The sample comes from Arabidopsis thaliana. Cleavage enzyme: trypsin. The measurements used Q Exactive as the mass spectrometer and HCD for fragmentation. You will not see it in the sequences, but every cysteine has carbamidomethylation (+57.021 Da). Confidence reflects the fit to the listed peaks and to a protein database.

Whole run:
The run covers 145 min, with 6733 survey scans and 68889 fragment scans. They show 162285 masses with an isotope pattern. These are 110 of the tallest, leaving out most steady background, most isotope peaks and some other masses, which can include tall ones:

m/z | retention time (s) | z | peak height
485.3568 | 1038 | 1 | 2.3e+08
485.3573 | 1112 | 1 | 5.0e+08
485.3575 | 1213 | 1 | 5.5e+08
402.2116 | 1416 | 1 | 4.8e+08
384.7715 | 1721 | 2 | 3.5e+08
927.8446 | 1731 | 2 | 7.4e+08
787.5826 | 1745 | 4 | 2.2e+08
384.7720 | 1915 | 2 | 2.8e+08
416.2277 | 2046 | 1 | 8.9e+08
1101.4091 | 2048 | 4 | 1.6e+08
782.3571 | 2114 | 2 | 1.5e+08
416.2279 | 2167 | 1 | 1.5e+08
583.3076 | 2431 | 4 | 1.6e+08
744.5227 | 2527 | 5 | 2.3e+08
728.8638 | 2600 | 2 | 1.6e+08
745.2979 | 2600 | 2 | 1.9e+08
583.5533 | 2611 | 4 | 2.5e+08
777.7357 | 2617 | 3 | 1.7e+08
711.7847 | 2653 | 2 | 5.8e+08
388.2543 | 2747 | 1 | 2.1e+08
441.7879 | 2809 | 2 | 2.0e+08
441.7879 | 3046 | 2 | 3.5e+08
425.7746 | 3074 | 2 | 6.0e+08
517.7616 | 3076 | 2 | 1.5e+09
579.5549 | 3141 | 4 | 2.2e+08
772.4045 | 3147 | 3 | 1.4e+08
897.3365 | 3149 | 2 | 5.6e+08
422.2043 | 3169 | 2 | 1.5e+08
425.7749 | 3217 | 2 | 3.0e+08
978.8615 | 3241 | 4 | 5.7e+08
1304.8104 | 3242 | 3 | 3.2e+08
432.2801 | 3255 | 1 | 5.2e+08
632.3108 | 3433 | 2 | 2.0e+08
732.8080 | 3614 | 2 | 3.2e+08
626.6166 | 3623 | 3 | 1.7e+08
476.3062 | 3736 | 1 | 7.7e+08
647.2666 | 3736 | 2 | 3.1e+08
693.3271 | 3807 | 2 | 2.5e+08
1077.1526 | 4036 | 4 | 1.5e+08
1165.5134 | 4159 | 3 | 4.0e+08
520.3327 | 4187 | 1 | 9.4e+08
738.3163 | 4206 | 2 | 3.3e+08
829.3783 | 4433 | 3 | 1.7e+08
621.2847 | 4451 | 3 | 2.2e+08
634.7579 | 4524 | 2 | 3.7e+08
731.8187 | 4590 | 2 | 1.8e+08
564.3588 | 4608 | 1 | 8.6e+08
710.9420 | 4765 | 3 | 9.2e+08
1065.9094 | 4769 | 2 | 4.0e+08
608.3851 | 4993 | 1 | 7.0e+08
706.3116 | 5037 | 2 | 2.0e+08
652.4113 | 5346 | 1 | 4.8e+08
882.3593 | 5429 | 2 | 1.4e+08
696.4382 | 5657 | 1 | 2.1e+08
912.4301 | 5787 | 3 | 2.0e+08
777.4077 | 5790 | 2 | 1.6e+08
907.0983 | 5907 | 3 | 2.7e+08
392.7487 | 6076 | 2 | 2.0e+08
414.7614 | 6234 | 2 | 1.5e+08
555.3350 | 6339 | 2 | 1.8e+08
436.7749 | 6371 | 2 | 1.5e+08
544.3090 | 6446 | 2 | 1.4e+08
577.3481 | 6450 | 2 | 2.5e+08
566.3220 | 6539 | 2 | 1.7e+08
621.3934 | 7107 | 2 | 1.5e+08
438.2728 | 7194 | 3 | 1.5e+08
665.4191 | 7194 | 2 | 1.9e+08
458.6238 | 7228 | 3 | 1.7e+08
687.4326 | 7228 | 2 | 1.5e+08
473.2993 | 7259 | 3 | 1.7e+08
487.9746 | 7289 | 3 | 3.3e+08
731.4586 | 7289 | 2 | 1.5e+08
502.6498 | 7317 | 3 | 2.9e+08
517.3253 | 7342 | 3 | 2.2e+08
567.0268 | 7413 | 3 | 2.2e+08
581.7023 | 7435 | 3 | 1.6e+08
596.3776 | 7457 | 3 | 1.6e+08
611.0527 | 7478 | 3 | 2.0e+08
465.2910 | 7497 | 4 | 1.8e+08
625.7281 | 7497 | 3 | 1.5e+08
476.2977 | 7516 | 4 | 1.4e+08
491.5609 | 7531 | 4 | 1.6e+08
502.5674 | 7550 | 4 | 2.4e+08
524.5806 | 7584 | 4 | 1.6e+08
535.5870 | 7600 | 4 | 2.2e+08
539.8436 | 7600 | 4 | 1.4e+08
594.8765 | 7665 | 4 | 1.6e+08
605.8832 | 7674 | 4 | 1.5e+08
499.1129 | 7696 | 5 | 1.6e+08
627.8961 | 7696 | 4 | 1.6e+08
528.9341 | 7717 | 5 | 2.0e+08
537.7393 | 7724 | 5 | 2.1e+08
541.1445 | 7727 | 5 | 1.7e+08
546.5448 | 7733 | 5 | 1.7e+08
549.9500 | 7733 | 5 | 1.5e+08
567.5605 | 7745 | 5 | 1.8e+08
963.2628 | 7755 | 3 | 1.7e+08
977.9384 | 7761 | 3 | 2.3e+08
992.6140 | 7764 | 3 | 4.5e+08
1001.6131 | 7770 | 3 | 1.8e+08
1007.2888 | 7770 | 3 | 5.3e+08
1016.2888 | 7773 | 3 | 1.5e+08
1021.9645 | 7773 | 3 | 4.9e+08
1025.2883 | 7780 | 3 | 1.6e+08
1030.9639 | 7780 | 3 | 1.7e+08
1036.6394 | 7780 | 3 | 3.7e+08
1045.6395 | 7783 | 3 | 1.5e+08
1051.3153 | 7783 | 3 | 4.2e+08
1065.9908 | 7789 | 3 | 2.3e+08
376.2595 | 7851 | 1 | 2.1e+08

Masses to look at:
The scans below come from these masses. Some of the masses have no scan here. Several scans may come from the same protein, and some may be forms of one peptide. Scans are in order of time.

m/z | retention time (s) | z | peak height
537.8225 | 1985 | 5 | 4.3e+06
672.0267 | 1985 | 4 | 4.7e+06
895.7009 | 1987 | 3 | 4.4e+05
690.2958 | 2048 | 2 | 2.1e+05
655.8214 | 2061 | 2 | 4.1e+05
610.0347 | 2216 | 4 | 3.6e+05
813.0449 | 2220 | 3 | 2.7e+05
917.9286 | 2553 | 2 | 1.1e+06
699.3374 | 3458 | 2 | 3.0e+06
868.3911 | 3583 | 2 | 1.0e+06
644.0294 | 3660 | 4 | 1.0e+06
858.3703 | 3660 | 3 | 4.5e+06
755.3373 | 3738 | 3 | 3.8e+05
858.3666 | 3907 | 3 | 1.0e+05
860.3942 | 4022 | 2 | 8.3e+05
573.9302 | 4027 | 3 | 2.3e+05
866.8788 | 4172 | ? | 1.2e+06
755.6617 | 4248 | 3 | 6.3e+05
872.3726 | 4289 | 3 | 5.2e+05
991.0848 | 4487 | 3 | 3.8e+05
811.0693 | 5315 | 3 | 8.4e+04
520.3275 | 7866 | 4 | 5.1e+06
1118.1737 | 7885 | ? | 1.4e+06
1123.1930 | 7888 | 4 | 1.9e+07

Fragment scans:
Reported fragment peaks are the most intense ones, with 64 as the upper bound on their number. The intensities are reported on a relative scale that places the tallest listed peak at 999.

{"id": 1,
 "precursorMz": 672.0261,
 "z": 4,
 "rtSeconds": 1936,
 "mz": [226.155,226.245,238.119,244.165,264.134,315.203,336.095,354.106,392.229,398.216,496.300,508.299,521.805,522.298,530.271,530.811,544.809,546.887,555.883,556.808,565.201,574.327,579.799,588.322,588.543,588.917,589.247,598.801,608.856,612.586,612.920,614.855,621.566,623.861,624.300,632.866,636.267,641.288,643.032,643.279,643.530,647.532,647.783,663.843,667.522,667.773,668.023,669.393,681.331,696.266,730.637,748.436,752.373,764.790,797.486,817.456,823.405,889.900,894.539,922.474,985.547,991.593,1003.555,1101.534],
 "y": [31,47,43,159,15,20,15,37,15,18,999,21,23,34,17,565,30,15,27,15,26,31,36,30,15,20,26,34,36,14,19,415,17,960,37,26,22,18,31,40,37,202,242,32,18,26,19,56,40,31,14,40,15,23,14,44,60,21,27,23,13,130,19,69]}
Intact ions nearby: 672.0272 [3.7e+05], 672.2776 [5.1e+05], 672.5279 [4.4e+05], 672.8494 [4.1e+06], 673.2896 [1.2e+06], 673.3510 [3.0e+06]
Putative IDs:
  S[Phospho]HEDNPFGGHTDDHHVAAPADHNK (confidence 0.90)
From: Protein SIEVE ELEMENT OCCLUSION A (SEOA, Q93XX2)
Ion assignments: p-H3PO4++++ M+1 at 647.783; p-H3PO4++++ at 647.532; y8 at 823.405; y6 at 681.331; y11++ at 598.801; b13-H3PO4++ at 696.266; p-NH3++++ at 667.773; b5-H3PO4 at 565.201; y9 at 922.474; b14-H3PO4++ at 764.790; y17++ at 889.900; p-NH3++++ M+1 at 668.023; y3 at 398.216; p-H2O++++ at 667.522; y10++ at 530.271; b16+++ at 621.566; y7 at 752.373; b15+++ at 588.543

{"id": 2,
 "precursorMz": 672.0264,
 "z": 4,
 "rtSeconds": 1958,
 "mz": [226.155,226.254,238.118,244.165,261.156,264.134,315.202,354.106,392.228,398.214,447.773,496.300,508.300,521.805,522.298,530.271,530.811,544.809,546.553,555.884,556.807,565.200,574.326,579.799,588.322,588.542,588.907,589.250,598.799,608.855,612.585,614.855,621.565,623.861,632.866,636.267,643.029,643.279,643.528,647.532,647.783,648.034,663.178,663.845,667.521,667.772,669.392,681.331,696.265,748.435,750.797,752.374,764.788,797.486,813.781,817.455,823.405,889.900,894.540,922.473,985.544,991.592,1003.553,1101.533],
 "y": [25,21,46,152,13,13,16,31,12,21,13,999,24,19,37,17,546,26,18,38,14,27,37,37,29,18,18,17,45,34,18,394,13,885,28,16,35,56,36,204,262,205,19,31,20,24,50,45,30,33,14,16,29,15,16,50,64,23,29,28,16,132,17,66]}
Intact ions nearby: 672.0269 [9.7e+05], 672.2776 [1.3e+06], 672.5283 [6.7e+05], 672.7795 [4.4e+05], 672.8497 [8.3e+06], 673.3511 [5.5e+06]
The same precursor as scan 1 and at about the same time. Shared peaks include that scan's y3, y6, y7, y8, y9, y10++, y11++ and y17++.
Putative IDs:
  S[Phospho]HEDNPFGGHTDDHHVAAPADHNK (confidence 0.90)
From: Protein SIEVE ELEMENT OCCLUSION A (SEOA, Q93XX2)
Ion assignments: p-H3PO4++++ M+1 at 647.783; p-H3PO4++++ M+2 at 648.034; p-H3PO4++++ at 647.532; y8 at 823.405; y6 at 681.331; y11++ at 598.799; b13-H3PO4++ at 696.265; b14-H3PO4++ at 764.788; y9 at 922.473; b5-H3PO4 at 565.200; p-NH3++++ at 667.772; y17++ at 889.900; y3 at 398.214; p-H2O++++ at 667.521; b5 at 663.178; b15+++ at 588.542; y10++ at 530.271; b14++ at 813.781; y7 at 752.374; b16+++ at 621.565; y2 at 261.156

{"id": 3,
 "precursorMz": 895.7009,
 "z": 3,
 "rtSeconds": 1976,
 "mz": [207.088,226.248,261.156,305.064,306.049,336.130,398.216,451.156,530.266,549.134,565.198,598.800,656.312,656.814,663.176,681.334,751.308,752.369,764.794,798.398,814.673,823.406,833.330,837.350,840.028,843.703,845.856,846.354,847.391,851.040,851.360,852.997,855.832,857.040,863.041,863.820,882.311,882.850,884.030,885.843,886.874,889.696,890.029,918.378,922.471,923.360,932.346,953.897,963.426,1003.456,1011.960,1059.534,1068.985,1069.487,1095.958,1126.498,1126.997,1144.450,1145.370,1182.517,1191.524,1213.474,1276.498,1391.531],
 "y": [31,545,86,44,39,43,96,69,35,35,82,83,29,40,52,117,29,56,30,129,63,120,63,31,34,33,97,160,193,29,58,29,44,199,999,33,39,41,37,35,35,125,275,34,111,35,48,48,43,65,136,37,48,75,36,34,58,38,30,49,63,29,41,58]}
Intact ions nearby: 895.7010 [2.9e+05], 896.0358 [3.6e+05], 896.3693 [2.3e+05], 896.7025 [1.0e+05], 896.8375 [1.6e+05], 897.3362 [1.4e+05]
The same neutral mass as scan 2, at another charge and at about the same time. The peaks in common include scan 2's y2, y3, y6, y7, y8, y9, y10++ and y11++.
Putative IDs:
  S[Phospho]HEDNPFGGHTDDHHVAAPADHNK (confidence 0.99)
From: Protein SIEVE ELEMENT OCCLUSION A (SEOA, Q93XX2)
Ion assignments: p-H3PO4+++ at 863.041; p-NH3+++ at 890.029; y19++ at 1011.960; p-H2O+++ at 889.696; y8 at 823.406; y6 at 681.334; y9 at 922.471; y3 at 398.216; y2 at 261.156; y11++ at 598.800; b5-H3PO4 at 565.198; y20++ M+1 at 1069.487; b4-H3PO4 at 451.156; y19-NH3++ at 1003.456; b15-H3PO4++ at 833.330; b13-H3PO4 at 1391.531; y21++ M+1 at 1126.997; y7 at 752.369; b5 at 663.176; b18-H3PO4++ at 953.897; y20++ at 1068.985; b2 at 305.064; b3-H3PO4 at 336.130; y18++ at 963.426; b12-H3PO4 at 1276.498; y12++ M+1 at 656.814; b15++ at 882.311; b21++ at 1144.450; y10 at 1059.534; b4 at 549.134; b9-H3PO4 at 923.360; y10++ at 530.266; b17-H3PO4++ at 918.378; y21++ at 1126.498; b2-H3PO4 at 207.088; b14-H3PO4++ at 764.794; y12++ at 656.312

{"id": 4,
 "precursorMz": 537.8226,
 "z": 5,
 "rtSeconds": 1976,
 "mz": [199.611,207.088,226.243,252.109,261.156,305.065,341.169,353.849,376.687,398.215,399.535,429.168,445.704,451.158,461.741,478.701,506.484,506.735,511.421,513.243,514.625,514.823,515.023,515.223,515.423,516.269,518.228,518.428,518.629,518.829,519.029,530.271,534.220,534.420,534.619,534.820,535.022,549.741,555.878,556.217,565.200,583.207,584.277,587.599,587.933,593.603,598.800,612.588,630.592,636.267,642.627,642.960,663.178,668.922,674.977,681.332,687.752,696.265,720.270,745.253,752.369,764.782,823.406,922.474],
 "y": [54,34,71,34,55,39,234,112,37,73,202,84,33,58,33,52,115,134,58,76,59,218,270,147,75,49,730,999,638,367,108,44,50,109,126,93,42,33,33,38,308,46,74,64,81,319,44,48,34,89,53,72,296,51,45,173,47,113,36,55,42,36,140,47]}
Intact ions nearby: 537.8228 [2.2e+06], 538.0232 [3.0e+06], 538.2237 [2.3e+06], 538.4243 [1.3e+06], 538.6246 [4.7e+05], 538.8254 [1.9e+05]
The same neutral mass as scan 2, in a different charge state and at about the same time. The peaks in common include scan 2's y2, y3, y6, y7, y8, y9, y10++ and y11++.
Putative IDs:
  S[Phospho]HEDNPFGGHTDDHHVAAPADHNK (confidence 0.99)
From: Protein SIEVE ELEMENT OCCLUSION A (SEOA, Q93XX2)
Ion assignments: p-H3PO4^5 M+1 at 518.428; p-H3PO4^5 at 518.228; p-H3PO4^5 M+2 at 518.629; p-H3PO4^5 M+3 at 518.829; y17+++ at 593.603; b5-H3PO4 at 565.200; b5 at 663.178; y6++ at 341.169; y11+++ at 399.535; y6 at 681.332; y8 at 823.406; p-NH3^5 M+1 at 534.619; b13-H3PO4++ at 696.265; y10+++ at 353.849; p-NH3^5 at 534.420; p-NH3^5 M+2 at 534.820; y4 at 513.243; y5 at 584.277; y3 at 398.215; y18+++ M+1 at 642.960; b4-H3PO4 at 451.158; b13++ at 745.253; y2 at 261.156; y3++ at 199.611; y18+++ at 642.627; b18+++ at 668.922; p-H2O^5 at 534.220; y9 at 922.474; y19+++ at 674.977; y11++ at 598.800; y10++ at 530.271; y7 at 752.369; p-NH3^5 M+3 at 535.022; b2 at 305.065; y7++ at 376.687; b2-H3PO4 at 207.088; int HN at 252.109; y9++ at 461.741

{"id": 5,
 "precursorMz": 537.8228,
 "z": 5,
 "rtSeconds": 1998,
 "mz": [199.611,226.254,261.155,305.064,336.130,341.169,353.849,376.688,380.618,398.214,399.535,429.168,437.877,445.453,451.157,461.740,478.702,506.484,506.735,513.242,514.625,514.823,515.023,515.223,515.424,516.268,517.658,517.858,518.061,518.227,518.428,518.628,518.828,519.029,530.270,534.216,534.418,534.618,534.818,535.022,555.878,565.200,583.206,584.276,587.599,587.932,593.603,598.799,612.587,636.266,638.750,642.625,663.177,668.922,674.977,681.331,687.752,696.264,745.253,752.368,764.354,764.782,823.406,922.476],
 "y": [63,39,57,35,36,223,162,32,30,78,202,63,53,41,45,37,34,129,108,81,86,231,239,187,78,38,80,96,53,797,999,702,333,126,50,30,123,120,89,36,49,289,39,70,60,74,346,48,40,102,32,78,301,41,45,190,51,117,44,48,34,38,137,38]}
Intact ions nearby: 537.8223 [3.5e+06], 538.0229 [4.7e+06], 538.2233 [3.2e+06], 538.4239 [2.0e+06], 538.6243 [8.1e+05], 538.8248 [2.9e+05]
Same precursor as scan 4 and at about the same time. Shared peaks include that scan's y9++, y10++, y10+++, y11++, y11+++, y17+++, y18+++ and y19+++.
Putative IDs:
  S[Phospho]HEDNPFGGHTDDHHVAAPADHNK (confidence 0.99)
From: Protein SIEVE ELEMENT OCCLUSION A (SEOA, Q93XX2)
Ion assignments: p-H3PO4^5 M+1 at 518.428; p-H3PO4^5 at 518.227; p-H3PO4^5 M+2 at 518.628; y17+++ at 593.603; p-H3PO4^5 M+3 at 518.828; b5 at 663.177; b5-H3PO4 at 565.200; y6++ at 341.169; y11+++ at 399.535; y6 at 681.331; y10+++ at 353.849; y8 at 823.406; p-NH3^5 at 534.418; p-NH3^5 M+1 at 534.618; b13-H3PO4++ at 696.264; p-NH3^5 M+2 at 534.818; y4 at 513.242; y18+++ at 642.625; y3 at 398.214; y5 at 584.276; y3++ at 199.611; y2 at 261.155; y12+++ at 437.877; y10++ at 530.270; y11++ at 598.799; y7 at 752.368; b4-H3PO4 at 451.157; y19+++ at 674.977; b13++ at 745.253; b18+++ at 668.922; y9 at 922.476; y9++ at 461.740; p-NH3^5 M+3 at 535.022; b3-H3PO4 at 336.130; b2 at 305.064; y14++ at 764.354; b12-H3PO4++ at 638.750; y7++ at 376.688; p-H2O^5 at 534.216; b6++ at 380.618

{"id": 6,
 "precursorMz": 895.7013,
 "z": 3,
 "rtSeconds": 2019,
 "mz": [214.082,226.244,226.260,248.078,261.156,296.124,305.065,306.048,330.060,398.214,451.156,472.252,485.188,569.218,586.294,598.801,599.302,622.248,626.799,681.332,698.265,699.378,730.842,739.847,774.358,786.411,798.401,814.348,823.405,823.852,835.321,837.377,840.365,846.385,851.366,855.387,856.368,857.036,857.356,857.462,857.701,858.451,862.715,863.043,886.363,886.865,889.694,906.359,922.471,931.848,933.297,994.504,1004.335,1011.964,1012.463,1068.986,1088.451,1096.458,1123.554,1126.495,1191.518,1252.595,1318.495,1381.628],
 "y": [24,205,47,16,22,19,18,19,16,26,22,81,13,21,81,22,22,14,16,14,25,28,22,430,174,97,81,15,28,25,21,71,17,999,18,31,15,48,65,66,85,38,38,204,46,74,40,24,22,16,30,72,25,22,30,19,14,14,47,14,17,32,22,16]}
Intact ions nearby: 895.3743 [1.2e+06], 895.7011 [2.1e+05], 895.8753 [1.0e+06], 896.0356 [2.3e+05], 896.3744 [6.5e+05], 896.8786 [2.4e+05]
Same precursor as scan 3. Recurring here: that scan's y3, y6, y8, y9, y11++, y19++, y20++ and y21++.
Putative IDs:
  S[Phospho]HEDNPFGGHTDDHHVAAPADHNK (confidence 0.90)
From: Protein SIEVE ELEMENT OCCLUSION A (SEOA, Q93XX2)
Ion assignments: p-H3PO4+++ at 863.043; p-H2O+++ at 889.694; y19++ M+1 at 1012.463; y8 at 823.405; y3 at 398.214; b4-H3PO4 at 451.156; y19++ at 1011.964; y11++ at 598.801; y11++ M+1 at 599.302; y9 at 922.471; y2 at 261.156; y20++ at 1068.986; b2 at 305.065; b16++ at 931.848; y6 at 681.332; y21++ at 1126.495

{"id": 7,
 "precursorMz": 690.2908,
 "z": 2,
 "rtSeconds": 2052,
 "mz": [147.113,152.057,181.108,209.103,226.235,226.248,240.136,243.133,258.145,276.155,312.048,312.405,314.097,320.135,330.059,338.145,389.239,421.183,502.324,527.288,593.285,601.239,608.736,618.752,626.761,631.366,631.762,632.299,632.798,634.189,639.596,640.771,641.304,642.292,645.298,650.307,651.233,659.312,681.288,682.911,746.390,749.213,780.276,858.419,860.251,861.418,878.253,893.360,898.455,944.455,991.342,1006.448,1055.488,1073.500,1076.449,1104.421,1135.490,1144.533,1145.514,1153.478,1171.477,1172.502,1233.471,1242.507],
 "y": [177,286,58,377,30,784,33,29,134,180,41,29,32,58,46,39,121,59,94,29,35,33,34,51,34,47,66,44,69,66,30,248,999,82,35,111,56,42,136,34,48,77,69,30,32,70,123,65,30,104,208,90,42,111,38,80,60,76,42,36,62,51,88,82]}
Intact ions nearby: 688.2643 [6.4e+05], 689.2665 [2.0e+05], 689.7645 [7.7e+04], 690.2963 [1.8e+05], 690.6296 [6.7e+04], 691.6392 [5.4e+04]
Putative IDs:
  HAET[Phospho]DDELLEK (confidence 0.99)
From: hypothetical protein (AT9943_LOCUS11370, A0A7G2ER55)
Ion assignments: p-H3PO4++ at 641.304; b2 at 209.103; b8 at 991.342; y2 at 276.155; y1 at 147.113; p-H2O++ at 681.288; y2-H2O at 258.145; b7 at 878.253; y3 at 389.239; y9-H3PO4 at 1073.500; y8-H3PO4 at 944.455; y4 at 502.324; b9-H3PO4 at 1006.448; b10 at 1233.471; y10 at 1242.507; b9 at 1104.421; b6 at 749.213; y10-H3PO4 at 1144.533; y7 at 861.418; b7-H3PO4 at 780.276; b5 at 634.189; b8-H3PO4 at 893.360; y9 at 1171.477; b10-H3PO4 at 1135.490; b4-H3PO4 at 421.183; a2 at 181.108; b3-H2O at 320.135; b6-H3PO4 at 651.233; y6 at 746.390; y5 at 631.366; b3 at 338.145; b7-H2O at 860.251; int EL at 243.133

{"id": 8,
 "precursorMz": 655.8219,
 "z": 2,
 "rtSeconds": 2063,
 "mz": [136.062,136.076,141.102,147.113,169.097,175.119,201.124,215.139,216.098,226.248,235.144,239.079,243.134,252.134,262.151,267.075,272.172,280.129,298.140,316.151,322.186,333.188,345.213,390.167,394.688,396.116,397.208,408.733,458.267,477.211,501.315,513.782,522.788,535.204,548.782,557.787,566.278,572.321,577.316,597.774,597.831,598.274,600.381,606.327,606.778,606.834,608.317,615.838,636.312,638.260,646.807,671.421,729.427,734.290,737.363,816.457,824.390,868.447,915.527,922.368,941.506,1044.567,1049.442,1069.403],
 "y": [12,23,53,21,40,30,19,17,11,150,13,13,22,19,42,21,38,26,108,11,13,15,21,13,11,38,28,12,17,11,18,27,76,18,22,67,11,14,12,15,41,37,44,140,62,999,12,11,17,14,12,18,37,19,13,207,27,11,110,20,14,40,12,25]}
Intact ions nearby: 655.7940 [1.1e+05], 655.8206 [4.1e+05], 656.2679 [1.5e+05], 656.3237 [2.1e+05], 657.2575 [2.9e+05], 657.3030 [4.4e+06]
Putative IDs:
  S[Phospho]VEVSEVRPTK (confidence 0.99)
From: Uncharacterized protein (C24_LOCUS1425, A0A5S9UA09)
Ion assignments: p-H3PO4++ at 606.834; y7 at 816.457; y8 at 915.527; b3-H3PO4 at 298.140; y9++ at 522.788; y5 at 600.381; y9 at 1044.567; b2-H3PO4 at 169.097; b3 at 396.116; y6 at 729.427; b4-H3PO4 at 397.208; y9-H2O++ at 513.782; b2 at 267.075; y1 at 147.113; y3 at 345.213; y4 at 501.315; y8++ at 458.267; y10++ at 572.321; a2 at 239.079; y7++ at 408.733; b8-H3PO4 at 868.447; int EVS at 316.151

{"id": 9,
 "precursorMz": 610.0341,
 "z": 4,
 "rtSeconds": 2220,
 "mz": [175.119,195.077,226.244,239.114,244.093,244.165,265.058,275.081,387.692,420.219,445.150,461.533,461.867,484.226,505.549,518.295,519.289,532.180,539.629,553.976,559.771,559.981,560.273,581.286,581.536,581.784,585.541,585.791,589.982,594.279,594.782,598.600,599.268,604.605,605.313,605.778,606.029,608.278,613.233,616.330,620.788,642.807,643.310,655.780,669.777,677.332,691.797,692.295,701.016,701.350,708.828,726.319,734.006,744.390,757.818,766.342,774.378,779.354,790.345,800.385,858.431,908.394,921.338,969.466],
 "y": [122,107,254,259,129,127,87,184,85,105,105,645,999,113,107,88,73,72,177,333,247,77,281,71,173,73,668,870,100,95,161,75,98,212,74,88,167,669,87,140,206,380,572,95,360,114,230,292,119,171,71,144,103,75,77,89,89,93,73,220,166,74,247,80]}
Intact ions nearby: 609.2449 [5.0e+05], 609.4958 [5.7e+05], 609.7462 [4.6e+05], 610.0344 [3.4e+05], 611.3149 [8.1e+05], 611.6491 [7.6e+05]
Putative IDs:
  THGSGS[Phospho]SYRDPLLQNQEDKPK (confidence 0.30)
  THGS[Phospho]GSSYRDPLLQNQEDKPK (confidence 0.25)
  THGSGSS[Phospho]YRDPLLQNQEDKPK (confidence 0.20)
  THGSGSSY[Phospho]RDPLLQNQEDKPK (confidence 0.05)
From: ABC transporter B family member 27 (ABCB27, Q0WML0)
Ion assignments, taking the likeliest candidate: p-H3PO4++++ M+1 at 585.791; p-H3PO4++++ at 585.541; b12++ at 669.777; b2 at 239.114; b12-H3PO4++ at 620.788; p-NH3++++ M+1 at 606.029; y7 at 858.431; b13++ at 726.319; y5 at 616.330; y2 at 244.165; b13-H3PO4++ at 677.332; y20+++ at 779.354; p-NH3++++ at 605.778; b11++ at 613.233; y8-NH3 at 969.466; y6 at 744.390; b14++ at 790.345

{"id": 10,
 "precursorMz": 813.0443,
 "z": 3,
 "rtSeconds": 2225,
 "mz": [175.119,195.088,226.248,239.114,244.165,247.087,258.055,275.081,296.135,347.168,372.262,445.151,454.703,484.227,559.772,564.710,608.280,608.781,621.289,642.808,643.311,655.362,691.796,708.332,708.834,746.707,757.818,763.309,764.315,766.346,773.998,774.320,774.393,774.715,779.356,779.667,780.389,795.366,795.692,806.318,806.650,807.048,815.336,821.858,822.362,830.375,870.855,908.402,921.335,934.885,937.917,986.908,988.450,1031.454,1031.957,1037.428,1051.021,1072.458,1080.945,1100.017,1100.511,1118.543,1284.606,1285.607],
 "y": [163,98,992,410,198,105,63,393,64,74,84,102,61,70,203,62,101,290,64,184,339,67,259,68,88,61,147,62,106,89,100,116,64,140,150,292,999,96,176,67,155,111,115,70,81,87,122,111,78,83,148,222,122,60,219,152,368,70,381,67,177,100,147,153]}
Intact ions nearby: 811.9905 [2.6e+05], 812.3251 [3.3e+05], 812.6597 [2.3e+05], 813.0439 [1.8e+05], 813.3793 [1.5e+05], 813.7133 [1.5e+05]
Putative IDs:
  THGS[Phospho]GSSYRDPLLQNQEDKPK (confidence 0.40)
  THGSGS[Phospho]SYRDPLLQNQEDKPK (confidence 0.30)
  THGSGSS[Phospho]YRDPLLQNQEDKPK (confidence 0.15)
From: ABC transporter B family member 27 (ABCB27, Q0WML0)
Ion assignments, taking the likeliest candidate: p-H3PO4+++ at 780.389; b2 at 239.114; y19-H3PO4++ at 1051.021; y2 at 244.165; p-H2O+++ at 807.048; y3 at 372.262; y11++ at 655.362; y19++ at 1100.017; b3 at 296.135; b10++ at 564.710

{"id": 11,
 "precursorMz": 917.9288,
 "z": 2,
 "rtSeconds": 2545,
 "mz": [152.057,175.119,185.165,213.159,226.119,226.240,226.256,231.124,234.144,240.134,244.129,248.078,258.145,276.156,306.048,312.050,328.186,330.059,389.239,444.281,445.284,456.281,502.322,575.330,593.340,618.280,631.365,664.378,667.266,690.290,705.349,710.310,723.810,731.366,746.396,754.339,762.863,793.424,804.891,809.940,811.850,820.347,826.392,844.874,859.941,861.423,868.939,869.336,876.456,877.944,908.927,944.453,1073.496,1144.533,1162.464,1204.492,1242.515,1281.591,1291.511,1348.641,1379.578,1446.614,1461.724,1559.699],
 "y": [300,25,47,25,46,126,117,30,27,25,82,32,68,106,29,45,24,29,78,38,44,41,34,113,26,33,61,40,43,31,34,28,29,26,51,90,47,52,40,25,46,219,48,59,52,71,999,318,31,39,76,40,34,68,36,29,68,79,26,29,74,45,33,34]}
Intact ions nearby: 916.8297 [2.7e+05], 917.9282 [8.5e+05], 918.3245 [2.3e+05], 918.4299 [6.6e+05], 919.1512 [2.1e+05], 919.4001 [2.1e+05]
Relative to scan 7, this peptide measures about 455.28 Da heavier. The peaks in common include scan 7's y2, y3, y4, y5, y6, y7 and y10. Moved by the same mass: that scan's b2 to 664.378 (b6 here), b3 to 793.424 (b7 here), b6 to 1204.492 (b10 here), b8 to 1446.614 (b12 here), b9 to 1559.699 (b13 here).
Putative IDs:
  LVDKHAET[Phospho]DDELLEK (confidence 0.99)
From: hypothetical protein (AT9943_LOCUS11370, A0A7G2ER55)
Ion assignments: p-H3PO4++ at 868.939; b5-H2O at 575.330; y2 at 276.156; y12++ at 754.339; int DK at 244.129; y11-H3PO4 at 1281.591; y3 at 389.239; p-H2O++ at 908.927; y11 at 1379.578; y7 at 861.423; y2-H2O at 258.145; y10 at 1242.515; y10-H3PO4 at 1144.533; y5 at 631.365; b14++ at 844.874; b7 at 793.424; y6 at 746.396; y13-H3PO4++ at 762.863; a2 at 185.165; y13++ at 811.850; b12 at 1446.614; b11++ at 667.266; b4 at 456.281; b6 at 664.378; y8-H3PO4 at 944.453; y12-H3PO4++ at 705.349; y9-H3PO4 at 1073.496; b13 at 1559.699; y4 at 502.322; b11-H3PO4++ at 618.280; b13-H3PO4 at 1461.724; b8-H3PO4 at 876.456; y11++ at 690.290; b10 at 1204.492; b12++ at 723.810; b12-H3PO4 at 1348.641; b5 at 593.340; b13-H3PO4++ at 731.366; b2 at 213.159; b3 at 328.186

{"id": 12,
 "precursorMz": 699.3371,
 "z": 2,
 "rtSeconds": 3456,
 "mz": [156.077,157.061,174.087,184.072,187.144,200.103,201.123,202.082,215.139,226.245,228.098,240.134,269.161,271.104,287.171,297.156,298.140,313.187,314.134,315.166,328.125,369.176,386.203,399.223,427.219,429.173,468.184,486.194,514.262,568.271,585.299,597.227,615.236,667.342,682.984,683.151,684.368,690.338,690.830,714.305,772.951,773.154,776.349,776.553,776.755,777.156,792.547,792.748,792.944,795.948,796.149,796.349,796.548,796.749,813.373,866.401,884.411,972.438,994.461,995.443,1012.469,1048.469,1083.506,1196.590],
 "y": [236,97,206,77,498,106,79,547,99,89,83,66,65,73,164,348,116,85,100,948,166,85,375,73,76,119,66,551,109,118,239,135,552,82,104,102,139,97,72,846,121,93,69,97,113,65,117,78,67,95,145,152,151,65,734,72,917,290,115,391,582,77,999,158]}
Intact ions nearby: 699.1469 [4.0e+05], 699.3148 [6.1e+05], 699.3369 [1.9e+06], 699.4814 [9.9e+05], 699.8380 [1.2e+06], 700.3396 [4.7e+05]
Putative IDs:
  NSLAQAVVEGTGDH (confidence 0.99)
From: Ferredoxin-dependent glutamate synthase 2, chloroplastic (GLU2, Q9T0P4)
Ion assignments: y11 at 1083.506; b3 at 315.166; y9 at 884.411; y7 at 714.305; y8 at 813.373; y10 at 1012.469; y6 at 615.236; y5 at 486.194; b2 at 202.082; y10-NH3 at 995.443; b4 at 386.203; b3-H2O at 297.156; b6 at 585.299; y1 at 156.077; a2 at 174.087; y3 at 328.125; a3 at 287.171; y12 at 1196.590; b7 at 684.368; y6-H2O at 597.227; y4 at 429.173; b6-NH3 at 568.271; b3-NH3 at 298.140; y10-H2O at 994.461; b5 at 514.262; int AQ at 200.103; int LAQ at 313.187; b4-NH3 at 369.176; b7-NH3 at 667.342; int SL at 201.123; b2-H2O at 184.072; int AVVE at 399.223; y2 at 271.104; y9-H2O at 866.401; y5-H2O at 468.184

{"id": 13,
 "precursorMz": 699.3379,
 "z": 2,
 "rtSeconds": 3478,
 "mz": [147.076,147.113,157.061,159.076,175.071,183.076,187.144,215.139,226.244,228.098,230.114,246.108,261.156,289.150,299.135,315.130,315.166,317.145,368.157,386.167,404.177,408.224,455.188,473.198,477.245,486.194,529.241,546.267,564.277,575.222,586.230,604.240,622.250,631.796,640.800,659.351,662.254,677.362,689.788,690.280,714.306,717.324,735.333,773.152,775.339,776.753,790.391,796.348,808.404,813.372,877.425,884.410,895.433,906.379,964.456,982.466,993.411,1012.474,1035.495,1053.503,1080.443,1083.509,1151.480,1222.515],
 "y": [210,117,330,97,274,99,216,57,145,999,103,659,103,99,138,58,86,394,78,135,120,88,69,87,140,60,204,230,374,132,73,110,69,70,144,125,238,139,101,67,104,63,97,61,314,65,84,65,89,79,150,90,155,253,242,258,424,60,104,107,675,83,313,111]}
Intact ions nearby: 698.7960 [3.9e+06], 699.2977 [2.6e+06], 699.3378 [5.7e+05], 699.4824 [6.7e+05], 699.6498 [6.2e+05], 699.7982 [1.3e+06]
Same precursor as scan 12 and at about the same time. Shared peaks include that scan's b3, y5, y7, y8, y9, y10 and y11.
Putative IDs:
  NSLAQAVVEGTGDH (confidence 0.75)
  TISNSSNNSSMKK (confidence 0.10)
From: Ferredoxin-dependent glutamate synthase 2, chloroplastic (GLU2, Q9T0P4), if the peptide is right
Ion assignments, taking the likeliest candidate: y7 at 714.306; y9 at 884.410; b3 at 315.166; y11 at 1083.509; y8 at 813.372; y5 at 486.194; y10 at 1012.474

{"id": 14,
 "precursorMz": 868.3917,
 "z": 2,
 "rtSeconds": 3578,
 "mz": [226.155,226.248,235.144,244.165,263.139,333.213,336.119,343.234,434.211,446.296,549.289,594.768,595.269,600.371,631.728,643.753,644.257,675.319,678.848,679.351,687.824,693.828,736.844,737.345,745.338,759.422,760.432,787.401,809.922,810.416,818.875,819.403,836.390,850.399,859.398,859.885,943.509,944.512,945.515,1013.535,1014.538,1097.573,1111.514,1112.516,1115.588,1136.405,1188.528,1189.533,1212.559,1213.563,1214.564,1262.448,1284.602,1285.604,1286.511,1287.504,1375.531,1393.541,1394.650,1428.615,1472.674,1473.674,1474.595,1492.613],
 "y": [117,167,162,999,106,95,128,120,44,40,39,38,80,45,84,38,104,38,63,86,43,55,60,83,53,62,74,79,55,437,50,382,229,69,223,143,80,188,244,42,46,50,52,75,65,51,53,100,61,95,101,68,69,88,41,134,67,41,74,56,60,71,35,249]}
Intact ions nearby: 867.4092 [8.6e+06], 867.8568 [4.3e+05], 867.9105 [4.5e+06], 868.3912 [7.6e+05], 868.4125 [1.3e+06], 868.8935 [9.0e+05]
Putative IDs:
  VM[Oxidation]DHNS[Phospho]ENLGSIVPK (confidence 0.90)
From: Protein SIEVE ELEMENT OCCLUSION A (SEOA, Q93XX2)
Ion assignments: y2 at 244.165; p-H3PO4++ at 819.403; b13 at 1492.613; p-CH4SO++ at 836.390; y3 at 343.234; y2-H2O at 226.155; b11-H2O++ at 631.728; b11-H2O at 1262.448; b12-H2O at 1375.531; b13-CH4SO at 1428.615; y13++ at 745.338; b9 at 1136.405; y6 at 600.371; y12++ at 687.824; b12 at 1393.541; b13-H2O at 1474.595

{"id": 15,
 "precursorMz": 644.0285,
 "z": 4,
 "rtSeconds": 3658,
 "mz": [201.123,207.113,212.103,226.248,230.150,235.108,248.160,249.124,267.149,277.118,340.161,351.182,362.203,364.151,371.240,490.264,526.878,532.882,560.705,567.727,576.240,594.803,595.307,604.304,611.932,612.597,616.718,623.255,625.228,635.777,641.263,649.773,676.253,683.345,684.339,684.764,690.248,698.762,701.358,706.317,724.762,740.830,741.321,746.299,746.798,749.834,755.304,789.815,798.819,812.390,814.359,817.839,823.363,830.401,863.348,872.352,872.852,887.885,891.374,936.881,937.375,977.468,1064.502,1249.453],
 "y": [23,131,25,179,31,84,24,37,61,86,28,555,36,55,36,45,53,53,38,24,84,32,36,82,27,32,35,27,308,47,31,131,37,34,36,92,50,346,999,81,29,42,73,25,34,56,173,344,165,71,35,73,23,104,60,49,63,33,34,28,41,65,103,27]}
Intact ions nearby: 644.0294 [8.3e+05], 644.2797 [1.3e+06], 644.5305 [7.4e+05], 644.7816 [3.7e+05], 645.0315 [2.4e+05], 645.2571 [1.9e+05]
Putative IDs:
  TKNS[Phospho]NHDENEFISFEPNQNTK (confidence 0.90)
  T[Phospho]KNSNHDENEFISFEPNQNTK (confidence 0.05)
From: Protein arginine N-methyltransferase 1.1 (PRMT11, Q9SU94)
Ion assignments, taking the likeliest candidate: y6 at 701.358; y6++ at 351.182; b11++ at 698.762; b13-H2O++ at 789.815; b5 at 625.228; b12++ at 755.304; b13++ at 798.819; b4-H3PO4++ at 207.113; b11-H3PO4++ at 649.773; y7 at 830.401; y9 at 1064.502; int EF at 277.118; int SF at 235.108; b10-H3PO4++ at 576.240; y5 at 604.304; b12-H3PO4++ at 706.317; y7-H2O at 812.390; y8 at 977.468; b14++ M+1 at 872.852; b14-H2O++ at 863.348; b13-H3PO4++ at 749.834; int SFE at 364.151; b13+++ at 532.882; b11-NH3++ at 690.248; b14++ at 872.352; y4 at 490.264; b15++ M+1 at 937.375; b9++ at 560.705; int EF-CO at 249.124; y3 at 362.203; b10-NH3++ at 616.718; b12-H2O++ M+1 at 746.798; y6-H2O at 683.345; b15-H3PO4++ at 887.885; b2 at 230.150; int PNQ at 340.161; b15++ at 936.881; b10 at 1249.453; b12-H2O++ at 746.299; int PN at 212.103; y2 at 248.160; b14-H3PO4++ at 823.363; int IS at 201.123

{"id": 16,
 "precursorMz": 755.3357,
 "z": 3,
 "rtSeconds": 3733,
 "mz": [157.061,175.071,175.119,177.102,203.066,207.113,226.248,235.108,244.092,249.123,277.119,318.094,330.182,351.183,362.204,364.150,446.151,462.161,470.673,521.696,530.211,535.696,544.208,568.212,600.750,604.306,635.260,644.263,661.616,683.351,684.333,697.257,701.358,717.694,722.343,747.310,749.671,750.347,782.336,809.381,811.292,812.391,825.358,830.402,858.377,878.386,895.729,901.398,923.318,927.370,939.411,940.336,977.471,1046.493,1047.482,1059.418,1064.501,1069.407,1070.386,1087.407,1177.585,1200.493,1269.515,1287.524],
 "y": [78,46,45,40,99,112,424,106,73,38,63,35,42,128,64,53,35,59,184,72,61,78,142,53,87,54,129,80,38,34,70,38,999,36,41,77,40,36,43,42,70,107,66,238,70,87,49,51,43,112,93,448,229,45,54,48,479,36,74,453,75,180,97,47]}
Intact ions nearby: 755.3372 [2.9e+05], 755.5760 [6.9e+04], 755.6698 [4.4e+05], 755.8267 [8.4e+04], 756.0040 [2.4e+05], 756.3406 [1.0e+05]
Against scan 15, the neutral mass is about 309.10 Da lighter. Shared peaks include that scan's y3, y5, y6, y6++, y7, y8 and y9. Moved by the same mass, divided by the ion's charge: scan 15's b10 to 940.336 (b8 here), b11++ to 544.208 (b9++ here), b12++ to 600.750 (b10++ here), b13++ to 644.263 (b11++ here).
Putative IDs:
  NSNHDENEFISFEPNQNTK (confidence 0.99)
From: Protein arginine N-methyltransferase 1.1 (PRMT11, Q9SU94)
Ion assignments: y6 at 701.358; y9 at 1064.501; b9 at 1087.407; b8 at 940.336; y7 at 830.402; y8 at 977.471; b8++ at 470.673; b10 at 1200.493; b9++ at 544.208; b11-H2O++ at 635.260; y6++ at 351.183; int SF-CO at 207.113; y7-H2O at 812.391; int SF at 235.108; b11-H2O at 1269.515; b10++ at 600.750; b11++ at 644.263; b9-NH3++ at 535.696; y10 at 1177.585; b9-NH3 at 1070.386; int EN at 244.092; y6-NH3 at 684.333; b7 at 811.292; y3 at 362.204; int EF at 277.119; b8-NH3++ at 462.161; y5 at 604.306; y9-NH3 at 1047.482; int SFE at 364.150; b5 at 568.212; a9 at 1059.418; b11 at 1287.524; y9-H2O at 1046.493; b8-NH3 at 923.318; b6 at 697.257; int EF-CO at 249.123; b9-H2O at 1069.407; y6-H2O at 683.351

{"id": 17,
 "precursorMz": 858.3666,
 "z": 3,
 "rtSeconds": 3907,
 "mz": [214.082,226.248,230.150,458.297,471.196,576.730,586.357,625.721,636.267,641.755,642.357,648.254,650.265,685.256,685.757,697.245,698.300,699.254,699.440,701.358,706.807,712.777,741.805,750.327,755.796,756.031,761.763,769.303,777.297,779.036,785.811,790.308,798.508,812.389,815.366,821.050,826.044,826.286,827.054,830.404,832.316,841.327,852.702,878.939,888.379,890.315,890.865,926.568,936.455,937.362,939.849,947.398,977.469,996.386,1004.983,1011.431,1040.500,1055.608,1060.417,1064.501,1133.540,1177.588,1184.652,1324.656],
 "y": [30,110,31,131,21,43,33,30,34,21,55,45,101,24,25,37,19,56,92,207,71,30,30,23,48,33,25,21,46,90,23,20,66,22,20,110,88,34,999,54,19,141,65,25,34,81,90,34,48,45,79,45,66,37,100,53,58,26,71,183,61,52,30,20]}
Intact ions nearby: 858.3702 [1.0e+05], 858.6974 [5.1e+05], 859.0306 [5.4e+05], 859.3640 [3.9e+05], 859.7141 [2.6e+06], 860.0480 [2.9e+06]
The same neutral mass as scan 15, at another charge, but 4 min later. A modification may sit on another residue here, which would move the fragments between the two sites. The peaks in common include that scan's y6, y7, y8 and y9.
Putative IDs:
  T[Phospho]KNSNHDENEFISFEPNQNTK (confidence 0.55)
  TKNS[Phospho]NHDENEFISFEPNQNTK (confidence 0.35)
From: Protein arginine N-methyltransferase 1.1 (PRMT11, Q9SU94)
Ion assignments, taking the likeliest candidate: y6 at 701.358; y9 at 1064.501; y8 at 977.469; p-NH3+++ at 852.702; y7 at 830.404; y10 at 1177.588; y2-H2O at 230.150; y7-H2O at 812.389; b13-NH3++ at 790.308; y11 at 1324.656

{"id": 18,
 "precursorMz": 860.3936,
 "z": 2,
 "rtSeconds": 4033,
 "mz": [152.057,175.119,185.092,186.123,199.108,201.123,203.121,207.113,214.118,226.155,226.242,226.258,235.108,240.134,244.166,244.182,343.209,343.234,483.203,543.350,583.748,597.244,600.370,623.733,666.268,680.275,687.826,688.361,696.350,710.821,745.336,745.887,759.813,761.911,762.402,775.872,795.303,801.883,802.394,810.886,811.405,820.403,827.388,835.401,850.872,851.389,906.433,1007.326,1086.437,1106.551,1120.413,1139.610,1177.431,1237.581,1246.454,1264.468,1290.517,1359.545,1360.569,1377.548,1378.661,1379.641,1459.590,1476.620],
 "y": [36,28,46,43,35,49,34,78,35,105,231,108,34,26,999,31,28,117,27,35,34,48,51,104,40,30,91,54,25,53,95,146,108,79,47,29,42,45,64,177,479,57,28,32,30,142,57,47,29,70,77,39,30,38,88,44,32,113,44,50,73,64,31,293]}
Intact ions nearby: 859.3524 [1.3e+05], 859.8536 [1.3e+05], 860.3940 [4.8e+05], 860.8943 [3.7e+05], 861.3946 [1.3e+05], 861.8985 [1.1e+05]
Relative to scan 14, the neutral mass is about 16.00 Da lighter. The peaks in common include scan 14's y2, y3, y6, y12++ and y13++. Moved by the same mass: scan 14's b9 to 1120.413, b12 to 1377.548, b13 to 1476.620.
Putative IDs:
  VMDHNS[Phospho]ENLGSIVPK (confidence 0.99)
From: Protein SIEVE ELEMENT OCCLUSION A (SEOA, Q93XX2)
Ion assignments: y2 at 244.166; p-H3PO4++ at 811.405; b13 at 1476.620; p-H2O++ at 851.389; y3 at 343.234; b12-H2O at 1359.545; y2-H2O at 226.155; b11-H2O++ at 623.733; y13++ at 745.336; y12++ at 687.826; b11-H2O at 1246.454; b9 at 1120.413; y6 at 600.370; b12 at 1377.548; int SI at 201.123; b5 at 597.244; b8 at 1007.326; b11 at 1264.468; b7-H3PO4 at 795.303; b6-H3PO4 at 666.268; y11-H3PO4 at 1139.610; y11 at 1237.581; y5 at 543.350; a2 at 203.121; b11-H3PO4++ at 583.748; b13-NH3 at 1459.590; b10 at 1177.431; b12-H2O++ at 680.275; b4 at 483.203; y13-H3PO4++ at 696.350

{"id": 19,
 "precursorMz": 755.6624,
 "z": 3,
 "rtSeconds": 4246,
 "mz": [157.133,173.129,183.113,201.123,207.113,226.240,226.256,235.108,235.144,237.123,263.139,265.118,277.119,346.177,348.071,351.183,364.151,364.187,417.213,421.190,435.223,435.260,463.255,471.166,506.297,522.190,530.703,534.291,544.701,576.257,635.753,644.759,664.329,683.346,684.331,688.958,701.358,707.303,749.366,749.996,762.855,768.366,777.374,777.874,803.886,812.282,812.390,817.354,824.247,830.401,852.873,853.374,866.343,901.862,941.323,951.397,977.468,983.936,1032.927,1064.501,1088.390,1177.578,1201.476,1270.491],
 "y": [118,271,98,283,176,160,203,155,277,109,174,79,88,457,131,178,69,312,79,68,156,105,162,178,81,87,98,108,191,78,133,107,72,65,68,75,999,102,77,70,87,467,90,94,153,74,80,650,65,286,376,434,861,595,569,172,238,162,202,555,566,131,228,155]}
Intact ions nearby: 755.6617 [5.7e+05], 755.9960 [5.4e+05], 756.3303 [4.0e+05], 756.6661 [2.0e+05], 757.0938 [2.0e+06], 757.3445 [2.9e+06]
Putative IDs:
  N[Deamidated]SNHDENEFISFEPNQNTK (confidence 0.30)
  NSN[Deamidated]HDENEFISFEPNQNTK (confidence 0.30)
  NSNHDEN[Deamidated]EFISFEPNQNTK (confidence 0.25)
From: Protein arginine N-methyltransferase 1.1 (PRMT11, Q9SU94)
Ion assignments, taking the likeliest candidate: y6 at 701.358; b8 at 941.323; b9 at 1088.390; y9 at 1064.501; y7 at 830.401; y8 at 977.468; b10 at 1201.476; b9++ at 544.701; y6++ at 351.183; b8++ at 471.166; b11-H2O at 1270.491; b11-H2O++ at 635.753; y10 at 1177.578; y4-NH3++ at 237.123; b11++ at 644.759; y7-H2O at 812.390; b7 at 812.282; int SFE at 364.151; y6-NH3 at 684.331; y6-H2O at 683.346

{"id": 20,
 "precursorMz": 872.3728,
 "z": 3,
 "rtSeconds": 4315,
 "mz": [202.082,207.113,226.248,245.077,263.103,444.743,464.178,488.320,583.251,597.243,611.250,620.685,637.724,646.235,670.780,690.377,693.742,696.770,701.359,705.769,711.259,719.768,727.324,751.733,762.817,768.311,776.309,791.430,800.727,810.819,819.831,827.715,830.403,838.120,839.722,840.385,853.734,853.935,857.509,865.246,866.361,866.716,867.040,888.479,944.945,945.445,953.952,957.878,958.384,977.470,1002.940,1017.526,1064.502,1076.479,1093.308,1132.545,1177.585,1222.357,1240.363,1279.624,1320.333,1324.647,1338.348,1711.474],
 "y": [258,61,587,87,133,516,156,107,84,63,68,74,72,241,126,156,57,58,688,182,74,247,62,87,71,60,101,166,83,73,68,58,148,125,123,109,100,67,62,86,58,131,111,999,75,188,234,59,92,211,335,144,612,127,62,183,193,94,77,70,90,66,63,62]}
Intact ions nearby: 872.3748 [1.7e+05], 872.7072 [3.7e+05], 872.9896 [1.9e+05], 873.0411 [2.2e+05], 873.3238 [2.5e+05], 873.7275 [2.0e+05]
Relative to scan 15, this peptide measures about 42.01 Da heavier. The peaks in common include that scan's y6, y7, y8 and y9. Moved by the same mass, divided by the ion's charge: scan 15's b11++ to 719.768, b12++ to 776.309, b13++ to 819.831, b15++ to 957.878.
Putative IDs:
  [Acetyl]-T[Phospho]KNSNHDENEFISFEPNQNTK (confidence 0.55)
  [Acetyl]-TKNS[Phospho]NHDENEFISFEPNQNTK (confidence 0.35)
From: Protein arginine N-methyltransferase 1.1 (PRMT11, Q9SU94)
Ion assignments, taking the likeliest candidate: y6 at 701.359; y9 at 1064.502; b11++ at 719.768; b10++ at 646.235; y8 at 977.470; y10 at 1177.585; y7 at 830.403; b11-H3PO4++ at 670.780; p-H3PO4+++ at 839.722; y14-NH3++ at 840.385; b12++ at 776.309; b15++ M+1 at 958.384; b11-NH3++ at 711.259; b13-H2O++ at 810.819; b10-NH3++ at 637.724; b13++ at 819.831; y11 at 1324.647; b10-H3PO4++ at 597.243; b12-H3PO4++ at 727.324; b15++ at 957.878

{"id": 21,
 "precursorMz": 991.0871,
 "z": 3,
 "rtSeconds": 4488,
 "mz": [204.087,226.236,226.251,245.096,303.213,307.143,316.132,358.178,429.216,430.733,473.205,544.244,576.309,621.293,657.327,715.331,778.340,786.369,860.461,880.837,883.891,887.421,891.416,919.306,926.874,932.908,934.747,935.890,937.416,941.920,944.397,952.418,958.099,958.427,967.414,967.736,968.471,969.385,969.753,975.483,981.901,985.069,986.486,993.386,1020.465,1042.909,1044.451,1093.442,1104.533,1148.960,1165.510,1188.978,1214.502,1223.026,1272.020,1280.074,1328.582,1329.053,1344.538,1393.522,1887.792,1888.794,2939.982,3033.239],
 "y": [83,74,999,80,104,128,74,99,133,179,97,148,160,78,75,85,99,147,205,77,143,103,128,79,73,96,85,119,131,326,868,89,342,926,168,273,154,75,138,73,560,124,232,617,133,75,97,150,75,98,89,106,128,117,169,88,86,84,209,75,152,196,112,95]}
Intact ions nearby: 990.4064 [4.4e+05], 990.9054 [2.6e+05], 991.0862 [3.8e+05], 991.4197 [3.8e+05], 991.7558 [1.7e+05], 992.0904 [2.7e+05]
Putative IDs:
  APM[Oxidation]IDLETVPES[Phospho]DDEEEDGNISGEKR (confidence 0.90)
From: Uncharacterized protein (C24_LOCUS1425, A0A5S9UA09)
Ion assignments: p-H3PO4+++ at 958.427; y17-H3PO4++ at 944.397; y17++ at 993.386; b9 at 986.486; y8 at 860.461; y17-H3PO4 M+1 at 1888.794; y8++ at 430.733; y22++ at 1272.020; y5 at 576.309; b9-H2O at 968.471; y17-H3PO4 at 1887.792; y19++ at 1093.442; b5 at 544.244; b7 at 786.369; p-CH4SO+++ at 969.753; b4 at 429.216; y21++ at 1214.502; y22-H3PO4++ at 1223.026; y2 at 303.213; b8 at 887.421; int PM[Oxidation]I at 358.178; y20-H2O++ at 1148.960; y19-H3PO4++ at 1044.451; int PM[Oxidation]ID at 473.205; y21-H3PO4++ at 1165.510; int PM[Oxidation]IDLE at 715.331; int PM[Oxidation] at 245.096; y18++ at 1042.909; y10 at 1104.533; b6 at 657.327; b3 at 316.132; y9 at 975.483

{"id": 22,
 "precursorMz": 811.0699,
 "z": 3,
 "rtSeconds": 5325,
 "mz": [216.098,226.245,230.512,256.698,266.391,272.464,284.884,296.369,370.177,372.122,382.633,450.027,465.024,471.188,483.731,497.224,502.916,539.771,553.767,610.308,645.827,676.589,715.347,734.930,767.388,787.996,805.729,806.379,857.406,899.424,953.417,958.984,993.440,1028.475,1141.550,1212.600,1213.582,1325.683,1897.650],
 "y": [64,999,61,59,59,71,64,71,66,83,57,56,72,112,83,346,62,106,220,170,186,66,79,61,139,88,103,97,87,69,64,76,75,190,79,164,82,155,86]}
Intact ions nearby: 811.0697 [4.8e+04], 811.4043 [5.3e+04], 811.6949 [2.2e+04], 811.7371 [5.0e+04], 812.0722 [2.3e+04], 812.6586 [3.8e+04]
Putative IDs:
  TNDGKPENHILAIEFDTFQNK (confidence 0.90)
From: Lectin-like protein At3g16530 (At3g16530, Q9LK72)
Ion assignments: b9++ at 497.224; b10++ at 553.767; y8 at 1028.475; b12++ at 645.827; b11++ at 610.308; y10 at 1212.600; y11 at 1325.683; y9 at 1141.550; b9 at 993.440; y7 at 899.424; b2 at 216.098

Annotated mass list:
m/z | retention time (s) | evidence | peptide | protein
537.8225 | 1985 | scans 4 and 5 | S[Phospho]HEDNPFGGHTDDHHVAAPADHNK | SEOA
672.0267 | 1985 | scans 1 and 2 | S[Phospho]HEDNPFGGHTDDHHVAAPADHNK | SEOA
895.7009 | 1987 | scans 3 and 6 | S[Phospho]HEDNPFGGHTDDHHVAAPADHNK | SEOA
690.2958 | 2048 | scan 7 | HAET[Phospho]DDELLEK | hypothetical protein (A0A7G2ER55)
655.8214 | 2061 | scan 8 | S[Phospho]VEVSEVRPTK | Uncharacterized protein (A0A5S9UA09)
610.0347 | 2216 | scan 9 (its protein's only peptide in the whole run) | THGSGS[Phospho]SYRDPLLQNQEDKPK (site uncertain) | ABCB27 (rests on one peptide)
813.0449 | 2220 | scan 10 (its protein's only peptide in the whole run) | THGS[Phospho]GSSYRDPLLQNQEDKPK (site uncertain) | ABCB27 (rests on one peptide)
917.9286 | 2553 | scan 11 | LVDKHAET[Phospho]DDELLEK | hypothetical protein (A0A7G2ER55)
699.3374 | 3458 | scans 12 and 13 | NSLAQAVVEGTGDH | GLU2
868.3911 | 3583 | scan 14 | VM[Oxidation]DHNS[Phospho]ENLGSIVPK | SEOA
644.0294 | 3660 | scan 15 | TKNS[Phospho]NHDENEFISFEPNQNTK (site uncertain) | PRMT11
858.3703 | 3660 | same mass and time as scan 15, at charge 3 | TKNS[Phospho]NHDENEFISFEPNQNTK (site uncertain) | PRMT11
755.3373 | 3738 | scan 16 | NSNHDENEFISFEPNQNTK | PRMT11
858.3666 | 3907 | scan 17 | T[Phospho]KNSNHDENEFISFEPNQNTK (site uncertain) | PRMT11
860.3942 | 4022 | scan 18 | VMDHNS[Phospho]ENLGSIVPK | SEOA
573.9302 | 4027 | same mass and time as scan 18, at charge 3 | VMDHNS[Phospho]ENLGSIVPK | SEOA
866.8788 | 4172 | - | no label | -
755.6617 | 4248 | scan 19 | N[Deamidated]SNHDENEFISFEPNQNTK (site uncertain) | PRMT11
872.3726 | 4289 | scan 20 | [Acetyl]-T[Phospho]KNSNHDENEFISFEPNQNTK (site uncertain) | PRMT11
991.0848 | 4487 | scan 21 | APM[Oxidation]IDLETVPES[Phospho]DDEEEDGNISGEKR | Uncharacterized protein (A0A5S9UA09)
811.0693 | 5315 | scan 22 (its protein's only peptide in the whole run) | TNDGKPENHILAIEFDTFQNK | At3g16530 (rests on one peptide)
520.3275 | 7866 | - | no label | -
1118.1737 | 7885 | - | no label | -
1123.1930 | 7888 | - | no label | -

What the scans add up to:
- Scans 1, 2, 3, 4, 5, 6, 14 and 18: 2 peptides of Protein SIEVE ELEMENT OCCLUSION A (SEOA, Q93XX2). These scans cover residues 46-84 of its 822 residues.
- Scans 7 and 11: 2 peptides of hypothetical protein (AT9943_LOCUS11370, A0A7G2ER55). These scans cover residues 110-124 of its 419 residues.
- Scans 8 and 21: 2 peptides of Uncharacterized protein (C24_LOCUS1425, A0A5S9UA09). These scans cover residues 175-185 and 707-732 of its 1007 residues.
- Scans 15, 16, 17, 19 and 20: 2 peptides of Protein arginine N-methyltransferase 1.1 (PRMT11, Q9SU94). These scans cover residues 2-22 of its 390 residues.